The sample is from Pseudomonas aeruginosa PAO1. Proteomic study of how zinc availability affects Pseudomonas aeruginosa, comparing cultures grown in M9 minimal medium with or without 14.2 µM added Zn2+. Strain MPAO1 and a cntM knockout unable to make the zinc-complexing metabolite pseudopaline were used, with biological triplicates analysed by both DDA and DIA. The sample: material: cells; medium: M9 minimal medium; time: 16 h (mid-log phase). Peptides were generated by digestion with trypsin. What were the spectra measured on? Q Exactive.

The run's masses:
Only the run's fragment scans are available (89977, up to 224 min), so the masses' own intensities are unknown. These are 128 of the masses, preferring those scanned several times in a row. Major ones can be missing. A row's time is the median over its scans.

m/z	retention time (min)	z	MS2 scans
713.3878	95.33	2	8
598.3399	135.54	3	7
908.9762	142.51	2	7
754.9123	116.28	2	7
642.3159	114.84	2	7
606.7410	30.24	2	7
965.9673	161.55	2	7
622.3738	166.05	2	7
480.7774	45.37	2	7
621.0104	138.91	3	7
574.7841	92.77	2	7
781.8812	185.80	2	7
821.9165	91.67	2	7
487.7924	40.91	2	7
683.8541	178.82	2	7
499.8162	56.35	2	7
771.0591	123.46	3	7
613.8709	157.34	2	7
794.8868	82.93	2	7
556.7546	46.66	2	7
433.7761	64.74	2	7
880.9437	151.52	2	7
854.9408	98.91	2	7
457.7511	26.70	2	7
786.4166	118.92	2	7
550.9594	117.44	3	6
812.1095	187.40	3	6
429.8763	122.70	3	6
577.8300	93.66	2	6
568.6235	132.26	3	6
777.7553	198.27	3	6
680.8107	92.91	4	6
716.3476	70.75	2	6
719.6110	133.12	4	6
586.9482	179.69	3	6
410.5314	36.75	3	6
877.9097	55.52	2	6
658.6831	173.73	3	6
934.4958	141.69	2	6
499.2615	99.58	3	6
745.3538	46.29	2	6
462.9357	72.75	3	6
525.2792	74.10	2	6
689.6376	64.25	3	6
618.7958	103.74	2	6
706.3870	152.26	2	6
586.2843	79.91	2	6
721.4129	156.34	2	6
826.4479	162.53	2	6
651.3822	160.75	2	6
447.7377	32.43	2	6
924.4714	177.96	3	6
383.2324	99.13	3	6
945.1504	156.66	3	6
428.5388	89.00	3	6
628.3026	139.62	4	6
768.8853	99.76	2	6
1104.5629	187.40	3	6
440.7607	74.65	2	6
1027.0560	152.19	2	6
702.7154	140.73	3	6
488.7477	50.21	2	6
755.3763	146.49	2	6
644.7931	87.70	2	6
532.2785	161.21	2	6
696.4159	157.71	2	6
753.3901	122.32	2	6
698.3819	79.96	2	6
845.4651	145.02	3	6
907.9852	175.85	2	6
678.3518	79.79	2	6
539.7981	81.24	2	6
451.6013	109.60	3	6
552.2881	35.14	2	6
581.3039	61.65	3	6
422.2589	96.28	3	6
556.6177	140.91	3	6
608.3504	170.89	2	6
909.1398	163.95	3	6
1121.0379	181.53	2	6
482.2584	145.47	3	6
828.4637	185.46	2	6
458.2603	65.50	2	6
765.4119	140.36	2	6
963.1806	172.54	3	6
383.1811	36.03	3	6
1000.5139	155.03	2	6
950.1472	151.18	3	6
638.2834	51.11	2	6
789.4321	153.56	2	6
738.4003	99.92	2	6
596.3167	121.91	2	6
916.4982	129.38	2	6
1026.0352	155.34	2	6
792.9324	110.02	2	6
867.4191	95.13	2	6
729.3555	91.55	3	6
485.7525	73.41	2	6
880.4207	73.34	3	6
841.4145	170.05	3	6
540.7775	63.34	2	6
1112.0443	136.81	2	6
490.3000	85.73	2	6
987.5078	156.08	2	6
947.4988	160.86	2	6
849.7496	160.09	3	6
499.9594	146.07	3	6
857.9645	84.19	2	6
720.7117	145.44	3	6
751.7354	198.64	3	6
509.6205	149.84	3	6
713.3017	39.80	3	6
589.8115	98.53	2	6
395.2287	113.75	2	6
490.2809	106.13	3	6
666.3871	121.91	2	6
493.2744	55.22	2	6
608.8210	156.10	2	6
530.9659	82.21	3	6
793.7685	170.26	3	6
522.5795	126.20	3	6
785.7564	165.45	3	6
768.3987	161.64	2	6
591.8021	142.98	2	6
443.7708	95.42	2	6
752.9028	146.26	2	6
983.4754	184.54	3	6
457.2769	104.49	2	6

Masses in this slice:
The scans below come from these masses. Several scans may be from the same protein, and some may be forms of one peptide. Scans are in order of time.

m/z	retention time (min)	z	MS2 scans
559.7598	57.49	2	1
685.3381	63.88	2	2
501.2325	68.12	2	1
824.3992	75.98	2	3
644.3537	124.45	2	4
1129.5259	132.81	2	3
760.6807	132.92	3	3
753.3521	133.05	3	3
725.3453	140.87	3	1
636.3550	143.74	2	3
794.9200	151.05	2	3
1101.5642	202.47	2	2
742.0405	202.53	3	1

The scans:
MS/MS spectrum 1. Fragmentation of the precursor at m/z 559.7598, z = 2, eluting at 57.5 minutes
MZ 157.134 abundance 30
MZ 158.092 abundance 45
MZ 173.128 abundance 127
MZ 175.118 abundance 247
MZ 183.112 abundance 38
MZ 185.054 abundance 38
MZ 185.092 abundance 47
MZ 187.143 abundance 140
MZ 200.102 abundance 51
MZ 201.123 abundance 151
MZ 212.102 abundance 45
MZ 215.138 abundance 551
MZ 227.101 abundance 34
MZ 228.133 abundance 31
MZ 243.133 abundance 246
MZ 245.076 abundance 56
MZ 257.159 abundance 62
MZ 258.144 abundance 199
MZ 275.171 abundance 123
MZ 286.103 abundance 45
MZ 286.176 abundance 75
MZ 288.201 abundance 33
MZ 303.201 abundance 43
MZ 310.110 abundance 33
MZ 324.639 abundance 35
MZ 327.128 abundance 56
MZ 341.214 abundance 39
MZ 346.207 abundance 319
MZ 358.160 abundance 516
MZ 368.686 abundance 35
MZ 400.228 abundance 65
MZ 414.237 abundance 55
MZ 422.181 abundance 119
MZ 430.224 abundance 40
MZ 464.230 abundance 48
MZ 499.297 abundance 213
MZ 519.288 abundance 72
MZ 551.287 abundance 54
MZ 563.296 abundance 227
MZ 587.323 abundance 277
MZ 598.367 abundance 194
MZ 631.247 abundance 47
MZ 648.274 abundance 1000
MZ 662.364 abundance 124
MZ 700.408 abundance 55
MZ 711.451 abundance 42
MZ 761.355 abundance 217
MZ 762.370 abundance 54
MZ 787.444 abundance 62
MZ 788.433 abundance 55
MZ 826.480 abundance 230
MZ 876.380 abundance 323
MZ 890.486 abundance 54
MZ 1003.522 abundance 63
Sequence: LEDLPESC(+57.02)R, probability 0.99
From: 2-methylaconitate cis-trans isomerase PrpF (PA0793, Q9I5E5)
Explained peaks:
648.274,y5
215.138,a2
358.160,b3
876.380,y7
175.118,y1
243.133,b2
761.355,y6
422.181,y3
245.076,int(ED)
631.247,y5-NH3
158.092,y1-NH3
324.639,y5^2+
227.101,int(PE)

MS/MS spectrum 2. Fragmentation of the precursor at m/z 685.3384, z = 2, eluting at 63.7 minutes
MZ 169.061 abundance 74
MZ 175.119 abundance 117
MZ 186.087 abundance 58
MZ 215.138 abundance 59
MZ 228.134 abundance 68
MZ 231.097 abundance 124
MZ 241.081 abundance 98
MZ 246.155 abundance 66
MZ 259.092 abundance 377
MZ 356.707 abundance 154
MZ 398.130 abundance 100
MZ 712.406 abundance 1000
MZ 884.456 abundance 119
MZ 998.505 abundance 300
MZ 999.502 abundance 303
Sequence: EEINGDPQQLAR, probability 0.99
From: 2-methylaconitate cis-trans isomerase PrpF (PA0793, Q9I5E5)
Explained peaks:
712.406,y6
259.092,b2
999.502,y9 isotope
998.505,y9
356.707,y6^2+
231.097,a2
884.456,y8
175.119,y1
241.081,b2-H2O
228.134,int(IN)
246.155,y2

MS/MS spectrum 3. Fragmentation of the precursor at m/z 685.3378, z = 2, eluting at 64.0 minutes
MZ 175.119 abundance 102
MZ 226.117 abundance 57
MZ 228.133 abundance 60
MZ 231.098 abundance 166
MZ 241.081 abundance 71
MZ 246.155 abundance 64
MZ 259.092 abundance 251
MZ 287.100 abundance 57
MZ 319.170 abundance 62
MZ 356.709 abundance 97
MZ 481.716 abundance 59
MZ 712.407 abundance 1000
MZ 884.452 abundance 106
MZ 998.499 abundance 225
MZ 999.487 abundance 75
The same precursor as scan 2 and at about the same time. Recurring here: scan 2's b2, y1, y2, y6, y6^2+, y8 and y9.
Sequence: EEINGDPQQLAR, probability 0.99
From: 2-methylaconitate cis-trans isomerase PrpF (PA0793, Q9I5E5)
Explained peaks:
712.407,y6
259.092,b2
998.499,y9
231.098,a2
884.452,y8
175.119,y1
356.709,y6^2+
241.081,b2-H2O
246.155,y2
228.133,int(IN)
226.117,int(PQ)
287.100,int(NGD)

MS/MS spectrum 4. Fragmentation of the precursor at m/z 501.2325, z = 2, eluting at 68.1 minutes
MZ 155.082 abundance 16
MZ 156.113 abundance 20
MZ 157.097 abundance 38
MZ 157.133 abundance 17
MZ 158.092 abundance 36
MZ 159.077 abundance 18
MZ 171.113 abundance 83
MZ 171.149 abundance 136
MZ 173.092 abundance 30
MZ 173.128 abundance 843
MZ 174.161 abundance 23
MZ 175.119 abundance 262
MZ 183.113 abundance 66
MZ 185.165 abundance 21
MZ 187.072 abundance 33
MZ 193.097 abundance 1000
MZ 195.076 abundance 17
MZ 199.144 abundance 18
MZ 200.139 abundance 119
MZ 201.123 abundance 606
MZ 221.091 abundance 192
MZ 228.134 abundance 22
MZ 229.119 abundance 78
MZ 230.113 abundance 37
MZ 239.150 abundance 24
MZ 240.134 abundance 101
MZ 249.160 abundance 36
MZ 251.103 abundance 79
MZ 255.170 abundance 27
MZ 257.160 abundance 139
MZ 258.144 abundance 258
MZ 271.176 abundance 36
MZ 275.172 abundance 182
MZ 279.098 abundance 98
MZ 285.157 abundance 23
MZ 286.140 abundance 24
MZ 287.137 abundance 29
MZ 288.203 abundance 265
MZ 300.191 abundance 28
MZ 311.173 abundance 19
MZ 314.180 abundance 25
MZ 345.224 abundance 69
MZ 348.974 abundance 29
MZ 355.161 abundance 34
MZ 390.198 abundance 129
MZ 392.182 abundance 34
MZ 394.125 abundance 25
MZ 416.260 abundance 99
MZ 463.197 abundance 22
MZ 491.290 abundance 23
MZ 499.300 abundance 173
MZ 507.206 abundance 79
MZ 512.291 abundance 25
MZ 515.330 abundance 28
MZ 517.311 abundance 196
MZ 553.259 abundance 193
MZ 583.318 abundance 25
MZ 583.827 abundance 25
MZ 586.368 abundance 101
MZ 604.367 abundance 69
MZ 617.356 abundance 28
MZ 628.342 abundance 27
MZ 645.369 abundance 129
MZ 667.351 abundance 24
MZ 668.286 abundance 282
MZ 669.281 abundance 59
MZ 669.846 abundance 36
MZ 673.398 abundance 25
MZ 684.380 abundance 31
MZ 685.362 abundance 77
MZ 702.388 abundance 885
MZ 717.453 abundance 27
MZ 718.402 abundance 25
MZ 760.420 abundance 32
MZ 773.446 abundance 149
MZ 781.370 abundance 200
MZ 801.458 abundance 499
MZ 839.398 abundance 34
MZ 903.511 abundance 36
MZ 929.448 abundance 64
Sequence: GYLDYDQK, probability 0.99
From: Peptide chain release factor 2 (prfB, E1JGJ8)
Explained peaks:
193.097,a2
668.286,y5
258.144,y2-NH3
781.370,y6
553.259,y4
221.091,b2
275.172,y2
257.160,y2-H2O
390.198,y3
507.206,int(LDYD)
392.182,int(YLD)
394.125,int(DYD)
Probably mixed in: SLVGQTAGIR, charge 2, m/z 501.29; its peaks: y1 175.119, b2 201.123, y2 288.203, b3 300.191, y3 345.224, y4 416.260, y5 517.311, y6 645.369, y7 702.388, y8 801.458

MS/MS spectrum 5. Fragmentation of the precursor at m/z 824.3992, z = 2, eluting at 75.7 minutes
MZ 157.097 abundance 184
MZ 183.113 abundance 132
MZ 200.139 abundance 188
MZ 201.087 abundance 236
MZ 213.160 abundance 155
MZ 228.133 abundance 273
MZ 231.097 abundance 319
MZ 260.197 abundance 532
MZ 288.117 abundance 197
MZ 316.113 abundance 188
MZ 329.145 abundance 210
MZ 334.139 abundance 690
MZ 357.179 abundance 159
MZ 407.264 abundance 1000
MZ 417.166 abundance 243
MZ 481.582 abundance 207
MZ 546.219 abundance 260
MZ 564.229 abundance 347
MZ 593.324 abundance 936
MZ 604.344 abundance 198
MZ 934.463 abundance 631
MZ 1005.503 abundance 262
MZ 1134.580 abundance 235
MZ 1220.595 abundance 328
Sequence: VGAEASQANGEWTVTK, probability 0.90
From: 2-methylaconitate cis-trans isomerase PrpF (PA0793, Q9I5E5)
Explained peaks:
934.463,y8
1220.595,y11
228.133,b3
1005.503,y9
329.145,int(GAEA)
200.139,a3
157.097,b2
357.179,b4

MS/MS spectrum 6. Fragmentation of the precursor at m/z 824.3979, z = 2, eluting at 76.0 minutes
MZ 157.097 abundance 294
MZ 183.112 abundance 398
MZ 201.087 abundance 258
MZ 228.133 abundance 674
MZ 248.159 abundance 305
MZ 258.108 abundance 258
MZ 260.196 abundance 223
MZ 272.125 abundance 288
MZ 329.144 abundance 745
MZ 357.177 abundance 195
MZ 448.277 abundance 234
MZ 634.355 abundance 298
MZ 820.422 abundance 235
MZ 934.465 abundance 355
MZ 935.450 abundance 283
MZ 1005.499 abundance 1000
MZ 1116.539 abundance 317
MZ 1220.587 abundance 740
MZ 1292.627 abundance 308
The same precursor as scan 5 and at about the same time. Shared peaks include scan 5's b2, b3, b4, y8, y9 and y11.
Sequence: VGAEASQANGEWTVTK, probability 0.99
From: 2-methylaconitate cis-trans isomerase PrpF (PA0793, Q9I5E5)
Explained peaks:
1005.499,y9
329.144,int(GAEA)
1220.587,y11
228.133,b3
934.465,y8
1116.539,y10-NH3
248.159,y2
634.355,y5
157.097,b2
272.125,int(AEA)
258.108,int(GAE)
201.087,int(AE)
820.422,y7
448.277,y4
357.177,b4

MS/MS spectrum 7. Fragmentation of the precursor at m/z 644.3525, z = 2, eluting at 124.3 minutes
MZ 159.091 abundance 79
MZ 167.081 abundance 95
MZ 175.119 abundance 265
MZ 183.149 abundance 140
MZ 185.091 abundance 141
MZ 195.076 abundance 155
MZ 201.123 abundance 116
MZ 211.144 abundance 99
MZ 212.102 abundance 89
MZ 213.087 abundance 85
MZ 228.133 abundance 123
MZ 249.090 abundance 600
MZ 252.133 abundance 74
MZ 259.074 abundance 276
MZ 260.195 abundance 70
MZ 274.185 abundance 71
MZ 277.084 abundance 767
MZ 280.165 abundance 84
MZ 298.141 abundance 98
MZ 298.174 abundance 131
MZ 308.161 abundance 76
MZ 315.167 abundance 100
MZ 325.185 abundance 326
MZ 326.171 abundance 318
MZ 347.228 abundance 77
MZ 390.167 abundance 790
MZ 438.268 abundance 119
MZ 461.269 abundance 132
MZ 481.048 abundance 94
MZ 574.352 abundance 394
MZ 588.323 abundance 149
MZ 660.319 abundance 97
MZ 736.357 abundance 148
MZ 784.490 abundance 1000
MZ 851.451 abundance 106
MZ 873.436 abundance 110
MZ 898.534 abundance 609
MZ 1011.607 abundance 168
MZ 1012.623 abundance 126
Sequence: M(+15.99)EINPILNSIK, probability 0.99
From: Peptide chain release factor 2 (prfB, E1JGJ8)
Explained peaks:
784.490,y7
390.167,b3
277.084,b2
898.534,y8
249.090,a2
574.352,y5
325.185,int(INP)
326.171,b3-CH4SO
259.074,b2-H2O
1011.607,y9
183.149,int(PI-CO)
461.269,y4
228.133,int(IN)
438.268,int(INPI)
201.123,int(SI)
315.167,int(LNS)
211.144,int(PI)
212.102,int(NP)
213.087,b2-CH4SO
347.228,y3
260.195,y2

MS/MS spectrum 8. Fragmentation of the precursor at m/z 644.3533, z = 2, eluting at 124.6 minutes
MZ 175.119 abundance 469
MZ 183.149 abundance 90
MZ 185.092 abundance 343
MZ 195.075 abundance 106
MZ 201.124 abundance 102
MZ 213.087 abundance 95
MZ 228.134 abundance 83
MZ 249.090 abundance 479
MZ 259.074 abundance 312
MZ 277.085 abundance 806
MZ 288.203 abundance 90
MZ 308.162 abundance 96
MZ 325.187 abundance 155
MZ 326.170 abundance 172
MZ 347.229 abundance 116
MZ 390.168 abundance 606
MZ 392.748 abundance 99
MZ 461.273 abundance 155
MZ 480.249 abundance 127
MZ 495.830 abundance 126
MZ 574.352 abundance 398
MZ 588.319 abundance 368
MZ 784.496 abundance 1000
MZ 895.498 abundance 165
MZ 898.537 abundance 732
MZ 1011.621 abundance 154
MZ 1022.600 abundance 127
The same precursor as scan 7 and at about the same time. Recurring here: scan 7's b2, b3, y3, y4, y5, y7, y8 and y9.
Sequence: M(+15.99)EINPILNSIK, probability 0.99
From: Peptide chain release factor 2 (prfB, E1JGJ8)
Explained peaks:
784.496,y7
277.085,b2
898.537,y8
390.168,b3
249.090,a2
574.352,y5
259.074,b2-H2O
326.170,b3-CH4SO
461.273,y4
325.187,int(INP)
1011.621,y9
347.229,y3
201.124,int(SI)
392.748,y7^2+
213.087,b2-CH4SO
228.134,int(IN)

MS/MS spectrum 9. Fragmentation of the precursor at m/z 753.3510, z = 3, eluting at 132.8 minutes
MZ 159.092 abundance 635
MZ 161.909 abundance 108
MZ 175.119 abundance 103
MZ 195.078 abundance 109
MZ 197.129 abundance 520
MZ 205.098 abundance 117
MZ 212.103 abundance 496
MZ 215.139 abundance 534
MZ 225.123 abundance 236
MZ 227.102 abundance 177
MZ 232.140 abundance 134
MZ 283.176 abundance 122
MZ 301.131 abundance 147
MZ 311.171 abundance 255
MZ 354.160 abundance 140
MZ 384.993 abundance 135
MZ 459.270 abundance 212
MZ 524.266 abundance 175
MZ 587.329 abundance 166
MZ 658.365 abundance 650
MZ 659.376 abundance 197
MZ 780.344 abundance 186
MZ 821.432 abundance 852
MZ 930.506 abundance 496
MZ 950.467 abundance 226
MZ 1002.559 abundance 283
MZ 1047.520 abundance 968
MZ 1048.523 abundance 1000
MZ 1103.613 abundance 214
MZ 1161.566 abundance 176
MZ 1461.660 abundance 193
Sequence: ELEDPNVWNNPEYAQNLGR, probability 0.99
From: Peptide chain release factor 2 (prfB, E1JGJ8)
Explained peaks:
1048.523,y9 isotope
1047.520,y9
821.432,y7
658.365,y6
159.092,Imm-W
215.139,a2
212.103,int(PN)
311.171,int(PNV)
225.123,b2-H2O
950.467,y8
459.270,y4
780.344,b7-NH3
227.102,int(PE)
1161.566,y10
524.266,y9^2+
587.329,y5
301.131,int(WN)
354.160,b3-H2O
232.140,y2
175.119,y1

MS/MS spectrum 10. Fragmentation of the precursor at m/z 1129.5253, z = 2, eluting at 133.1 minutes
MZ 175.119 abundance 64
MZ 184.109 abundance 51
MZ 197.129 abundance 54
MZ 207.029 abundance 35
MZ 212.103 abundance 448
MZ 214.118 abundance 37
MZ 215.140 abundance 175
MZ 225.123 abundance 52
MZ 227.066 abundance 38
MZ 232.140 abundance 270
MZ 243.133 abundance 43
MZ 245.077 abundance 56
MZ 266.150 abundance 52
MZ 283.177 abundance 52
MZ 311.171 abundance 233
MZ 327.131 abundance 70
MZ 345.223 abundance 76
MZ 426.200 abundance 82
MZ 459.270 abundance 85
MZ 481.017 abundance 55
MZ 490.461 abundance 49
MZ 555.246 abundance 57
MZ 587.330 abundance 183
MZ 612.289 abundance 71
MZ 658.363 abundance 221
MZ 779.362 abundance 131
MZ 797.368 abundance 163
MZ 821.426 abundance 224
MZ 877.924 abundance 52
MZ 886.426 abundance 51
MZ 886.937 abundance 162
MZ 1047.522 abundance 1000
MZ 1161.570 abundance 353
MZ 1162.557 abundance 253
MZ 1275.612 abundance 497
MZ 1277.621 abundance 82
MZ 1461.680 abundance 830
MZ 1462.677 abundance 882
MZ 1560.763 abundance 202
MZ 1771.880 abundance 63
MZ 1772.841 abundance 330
Same neutral mass as scan 9, at another charge and at about the same time. Recurring here: scan 9's y1, y2, y4, y5, y6, y7, y9 and y10.
Sequence: ELEDPNVWNNPEYAQNLGR, probability 0.99
From: Peptide chain release factor 2 (prfB, E1JGJ8)
Explained peaks:
1047.522,y9
1462.677,y12 isotope
1461.680,y12
1275.612,y11
212.103,int(PN)
1161.570,y10
232.140,y2
311.171,int(PNV)
821.426,y7
658.363,y6
1560.763,y13
587.330,y5
215.140,a2
797.368,b7
779.362,b7-H2O
459.270,y4
426.200,int(DPNV)
345.223,y3
327.131,int(DPN)
175.119,y1
1771.880,y15
245.077,int(ED)
877.924,y15-NH3^2+
225.123,b2-H2O
886.426,y15^2+
184.109,int(PN-CO)
243.133,b2
227.066,int(ED-H2O)
214.118,int(NV)

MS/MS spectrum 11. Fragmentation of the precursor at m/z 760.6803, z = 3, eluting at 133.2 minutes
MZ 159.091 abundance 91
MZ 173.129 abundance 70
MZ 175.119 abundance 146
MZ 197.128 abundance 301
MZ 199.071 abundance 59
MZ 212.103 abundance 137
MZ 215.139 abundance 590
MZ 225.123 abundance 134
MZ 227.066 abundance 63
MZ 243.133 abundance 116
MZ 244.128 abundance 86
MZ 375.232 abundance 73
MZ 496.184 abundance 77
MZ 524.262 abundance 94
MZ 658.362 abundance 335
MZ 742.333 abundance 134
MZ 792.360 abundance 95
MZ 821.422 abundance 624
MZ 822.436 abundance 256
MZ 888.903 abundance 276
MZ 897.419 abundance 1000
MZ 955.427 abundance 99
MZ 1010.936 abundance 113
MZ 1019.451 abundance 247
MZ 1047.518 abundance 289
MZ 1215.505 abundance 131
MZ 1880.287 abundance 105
Sequence: no peptide assigned

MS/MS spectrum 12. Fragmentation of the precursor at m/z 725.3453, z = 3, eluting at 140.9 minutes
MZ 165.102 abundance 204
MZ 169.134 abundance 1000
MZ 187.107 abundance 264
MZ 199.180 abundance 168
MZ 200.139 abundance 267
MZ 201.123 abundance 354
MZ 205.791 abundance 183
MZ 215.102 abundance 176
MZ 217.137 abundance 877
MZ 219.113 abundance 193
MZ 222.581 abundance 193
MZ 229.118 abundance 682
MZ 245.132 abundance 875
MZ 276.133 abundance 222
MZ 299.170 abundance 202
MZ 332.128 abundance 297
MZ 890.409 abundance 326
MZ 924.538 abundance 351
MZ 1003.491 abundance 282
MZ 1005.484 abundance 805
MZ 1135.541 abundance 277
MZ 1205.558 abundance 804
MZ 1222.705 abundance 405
Sequence: none found

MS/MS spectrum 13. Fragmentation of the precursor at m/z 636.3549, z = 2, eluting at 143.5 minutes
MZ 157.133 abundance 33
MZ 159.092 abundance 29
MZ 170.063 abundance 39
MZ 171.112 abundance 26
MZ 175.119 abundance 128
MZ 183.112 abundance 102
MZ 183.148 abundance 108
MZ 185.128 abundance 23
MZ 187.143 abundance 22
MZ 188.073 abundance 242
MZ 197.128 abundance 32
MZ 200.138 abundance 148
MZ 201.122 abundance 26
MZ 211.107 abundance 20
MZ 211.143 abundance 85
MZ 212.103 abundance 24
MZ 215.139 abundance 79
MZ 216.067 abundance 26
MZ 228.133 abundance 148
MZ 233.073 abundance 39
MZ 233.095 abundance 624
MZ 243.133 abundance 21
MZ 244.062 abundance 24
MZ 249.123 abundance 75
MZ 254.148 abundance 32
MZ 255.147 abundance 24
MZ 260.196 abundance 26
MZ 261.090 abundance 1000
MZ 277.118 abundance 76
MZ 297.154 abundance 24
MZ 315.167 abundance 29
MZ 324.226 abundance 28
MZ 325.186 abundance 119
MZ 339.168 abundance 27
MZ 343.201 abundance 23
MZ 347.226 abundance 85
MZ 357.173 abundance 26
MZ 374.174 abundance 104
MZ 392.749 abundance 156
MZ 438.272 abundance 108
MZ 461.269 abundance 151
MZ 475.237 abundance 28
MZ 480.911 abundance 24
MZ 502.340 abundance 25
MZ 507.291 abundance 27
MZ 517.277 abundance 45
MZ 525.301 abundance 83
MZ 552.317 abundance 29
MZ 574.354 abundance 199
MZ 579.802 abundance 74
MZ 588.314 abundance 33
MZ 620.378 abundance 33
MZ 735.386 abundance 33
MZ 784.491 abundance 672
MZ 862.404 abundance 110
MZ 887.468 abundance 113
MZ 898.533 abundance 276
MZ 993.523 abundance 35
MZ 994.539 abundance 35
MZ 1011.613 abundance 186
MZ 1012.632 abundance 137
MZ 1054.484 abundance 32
Relative to scan 7, this peptide measures about 16.00 Da lighter. Shared peaks include that scan's y2, y3, y4, y5, y7, y8 and y9. Shifted by that mass: scan 7's b2 to 261.090, b3 to 374.174.
Sequence: MEINPILNSIK, probability 0.99
From: Peptide chain release factor 2 (prfB, E1JGJ8)
Explained peaks:
261.090,b2
784.491,y7
233.095,a2
898.533,y8
574.354,y5
1011.613,y9
392.749,y7^2+
461.269,y4
228.133,int(IN)
200.138,int(IN-CO)
325.186,int(INP)
438.272,int(INPI)
183.148,int(PI-CO)
374.174,b3
183.112,int(SI-H2O)
211.143,int(PI)
347.226,y3
525.301,int(PILNS)
215.139,int(EI-CO)
315.167,int(LNS)
324.226,int(PIL)
339.168,int(EIN-H2O)
201.122,int(SI)
357.173,int(EIN)
260.196,y2
212.103,int(NP)
297.154,int(LNS-H2O)
243.133,int(EI)

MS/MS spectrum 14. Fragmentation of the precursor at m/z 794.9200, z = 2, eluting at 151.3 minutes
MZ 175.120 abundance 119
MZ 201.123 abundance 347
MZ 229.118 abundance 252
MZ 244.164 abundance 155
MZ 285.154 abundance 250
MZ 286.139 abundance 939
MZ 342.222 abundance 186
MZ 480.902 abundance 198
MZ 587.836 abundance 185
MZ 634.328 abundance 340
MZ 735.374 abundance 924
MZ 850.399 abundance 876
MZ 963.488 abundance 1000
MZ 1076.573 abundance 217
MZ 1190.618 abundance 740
Sequence: DLGINLIDTAPAYGR, probability 0.99
From: NADP-dependent oxidoreductase domain-containing protein (PA4992, Q9HUH3)
Explained peaks:
963.488,y9
286.139,b3
735.374,y7
850.399,y8
1190.618,y11
201.123,a2
634.328,y6
229.118,b2
285.154,int(GIN)
1076.573,y10
175.120,y1

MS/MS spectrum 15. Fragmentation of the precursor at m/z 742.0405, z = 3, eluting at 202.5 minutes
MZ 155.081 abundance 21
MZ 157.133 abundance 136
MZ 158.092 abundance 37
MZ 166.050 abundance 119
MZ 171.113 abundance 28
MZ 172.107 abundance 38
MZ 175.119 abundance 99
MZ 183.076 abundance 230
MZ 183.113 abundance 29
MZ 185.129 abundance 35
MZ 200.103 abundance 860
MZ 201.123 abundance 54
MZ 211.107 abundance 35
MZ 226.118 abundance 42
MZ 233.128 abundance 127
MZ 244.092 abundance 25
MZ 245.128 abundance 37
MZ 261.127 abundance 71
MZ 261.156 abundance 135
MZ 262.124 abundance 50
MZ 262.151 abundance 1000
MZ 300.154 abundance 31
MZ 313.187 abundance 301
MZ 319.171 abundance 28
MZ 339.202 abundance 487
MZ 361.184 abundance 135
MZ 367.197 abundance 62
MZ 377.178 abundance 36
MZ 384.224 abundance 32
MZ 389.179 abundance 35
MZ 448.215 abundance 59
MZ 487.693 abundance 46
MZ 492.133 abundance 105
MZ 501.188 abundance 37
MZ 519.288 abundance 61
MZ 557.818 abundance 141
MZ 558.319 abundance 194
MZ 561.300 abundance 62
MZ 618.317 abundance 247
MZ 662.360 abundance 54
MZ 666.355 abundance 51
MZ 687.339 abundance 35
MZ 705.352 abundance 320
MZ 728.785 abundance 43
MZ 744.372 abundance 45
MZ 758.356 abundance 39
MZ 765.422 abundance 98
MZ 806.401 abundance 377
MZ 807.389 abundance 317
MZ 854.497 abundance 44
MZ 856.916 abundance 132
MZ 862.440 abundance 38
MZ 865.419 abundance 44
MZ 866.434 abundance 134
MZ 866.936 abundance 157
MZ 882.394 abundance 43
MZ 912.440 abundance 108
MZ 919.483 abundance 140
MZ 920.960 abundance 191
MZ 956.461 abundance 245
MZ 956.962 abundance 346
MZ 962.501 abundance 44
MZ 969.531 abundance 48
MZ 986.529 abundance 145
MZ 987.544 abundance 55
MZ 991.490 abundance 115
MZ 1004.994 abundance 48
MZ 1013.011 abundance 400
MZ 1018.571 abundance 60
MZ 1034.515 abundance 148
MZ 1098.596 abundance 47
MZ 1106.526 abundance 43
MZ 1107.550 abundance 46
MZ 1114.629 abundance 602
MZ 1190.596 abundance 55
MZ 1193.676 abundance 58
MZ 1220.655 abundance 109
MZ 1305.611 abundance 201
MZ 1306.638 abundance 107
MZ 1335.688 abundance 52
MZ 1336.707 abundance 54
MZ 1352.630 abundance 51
Sequence: AQLAQVVETLDDLTSGLADSR with a sodium ion in place of a proton (+21.982 Da); the site is not settled, probability 0.90
From: Peptide chain release factor 2 (prfB, E1JGJ8)
Explained peaks:
262.151,y2
200.103,b2
1013.011,y19^2+
806.401,y8
956.962,y18^2+ isotope
705.352,y7
807.389,y15^2+
313.187,b3
618.317,y6
956.461,y18^2+
183.076,b2-NH3
1305.611,b12
920.960,y17^2+
1034.515,y10
919.483,y9
157.133,int(LA-CO)
856.916,y16^2+
912.440,y17-NH3^2+
175.119,y1
561.300,y5
367.197,b4-NH3
448.215,y4
1190.596,b11
962.501,b9
172.107,a2
158.092,y1-NH3
245.128,y2-NH3
377.178,y3
687.339,y7-H2O
185.129,int(LA)
384.224,b4
300.154,int(LAD)
171.113,int(GL)

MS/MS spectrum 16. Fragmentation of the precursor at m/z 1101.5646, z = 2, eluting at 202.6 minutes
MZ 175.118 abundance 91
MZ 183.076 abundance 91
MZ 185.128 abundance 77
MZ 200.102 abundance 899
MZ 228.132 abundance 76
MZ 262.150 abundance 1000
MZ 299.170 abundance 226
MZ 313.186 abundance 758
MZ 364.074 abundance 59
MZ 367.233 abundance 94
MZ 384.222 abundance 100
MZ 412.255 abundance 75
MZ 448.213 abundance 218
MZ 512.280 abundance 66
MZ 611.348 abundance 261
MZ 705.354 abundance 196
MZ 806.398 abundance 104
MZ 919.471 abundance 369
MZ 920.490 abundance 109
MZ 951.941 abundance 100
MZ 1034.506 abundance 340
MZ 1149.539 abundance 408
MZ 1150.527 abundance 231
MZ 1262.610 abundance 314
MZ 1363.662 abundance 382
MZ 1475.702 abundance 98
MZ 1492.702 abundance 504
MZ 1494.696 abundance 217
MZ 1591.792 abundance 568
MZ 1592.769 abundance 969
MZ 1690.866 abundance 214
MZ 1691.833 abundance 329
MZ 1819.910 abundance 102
Against scan 15, this peptide measures about 21.99 Da lighter. Shared peaks include scan 15's b4, y1, y2, y4, y7, y8, y9 and y10.
Sequence: AQLAQVVETLDDLTSGLADSR, probability 0.99
From: Peptide chain release factor 2 (prfB, E1JGJ8)
Explained peaks:
262.150,y2
200.102,b2
313.186,b3
1591.792,y15
1492.702,y14
1149.539,y11
1363.662,y13
919.471,y9
1034.506,y10
1262.610,y12
611.348,b6
299.170,int(AQV)
448.213,y4
705.354,y7
806.398,y8
384.222,b4
183.076,b2-NH3
175.118,y1
185.128,int(LA)
228.132,int(QV)
412.255,int(LAQV)
512.280,b5

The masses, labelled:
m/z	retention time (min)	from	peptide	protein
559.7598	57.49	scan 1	LEDLPESC(+57.02)R	2-methylaconitate cis-trans isomerase PrpF (Q9I5E5)
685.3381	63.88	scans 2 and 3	EEINGDPQQLAR	2-methylaconitate cis-trans isomerase PrpF (Q9I5E5)
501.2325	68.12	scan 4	GYLDYDQK	prfB
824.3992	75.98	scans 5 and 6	VGAEASQANGEWTVTK	2-methylaconitate cis-trans isomerase PrpF (Q9I5E5)
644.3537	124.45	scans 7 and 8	M(+15.99)EINPILNSIK	prfB
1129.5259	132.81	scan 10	ELEDPNVWNNPEYAQNLGR	prfB
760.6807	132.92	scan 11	unassigned	-
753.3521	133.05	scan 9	ELEDPNVWNNPEYAQNLGR	prfB
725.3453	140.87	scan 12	unassigned	-
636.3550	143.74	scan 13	MEINPILNSIK	prfB
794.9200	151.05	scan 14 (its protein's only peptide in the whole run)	DLGINLIDTAPAYGR	NADP-dependent oxidoreductase domain-containing protein (Q9HUH3) (rests on one peptide)
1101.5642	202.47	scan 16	AQLAQVVETLDDLTSGLADSR	prfB
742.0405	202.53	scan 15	AQLAQVVETLDDLTSGLADSR + a sodium ion in place of a proton (+21.982 Da) (site open)	prfB

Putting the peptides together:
- Scans 1, 2, 3, 5 and 6: 3 peptides of 2-methylaconitate cis-trans isomerase PrpF (PA0793, Q9I5E5). These scans cover residues 26-34, 237-248 and 358-373 of its 395 residues.
- Scans 4, 7, 8, 9, 10, 13, 15 and 16: 4 peptides of Peptide chain release factor 2 (prfB, E1JGJ8). These scans cover residues 1-11, 22-29, 39-57 and 60-80 of its 364 residues.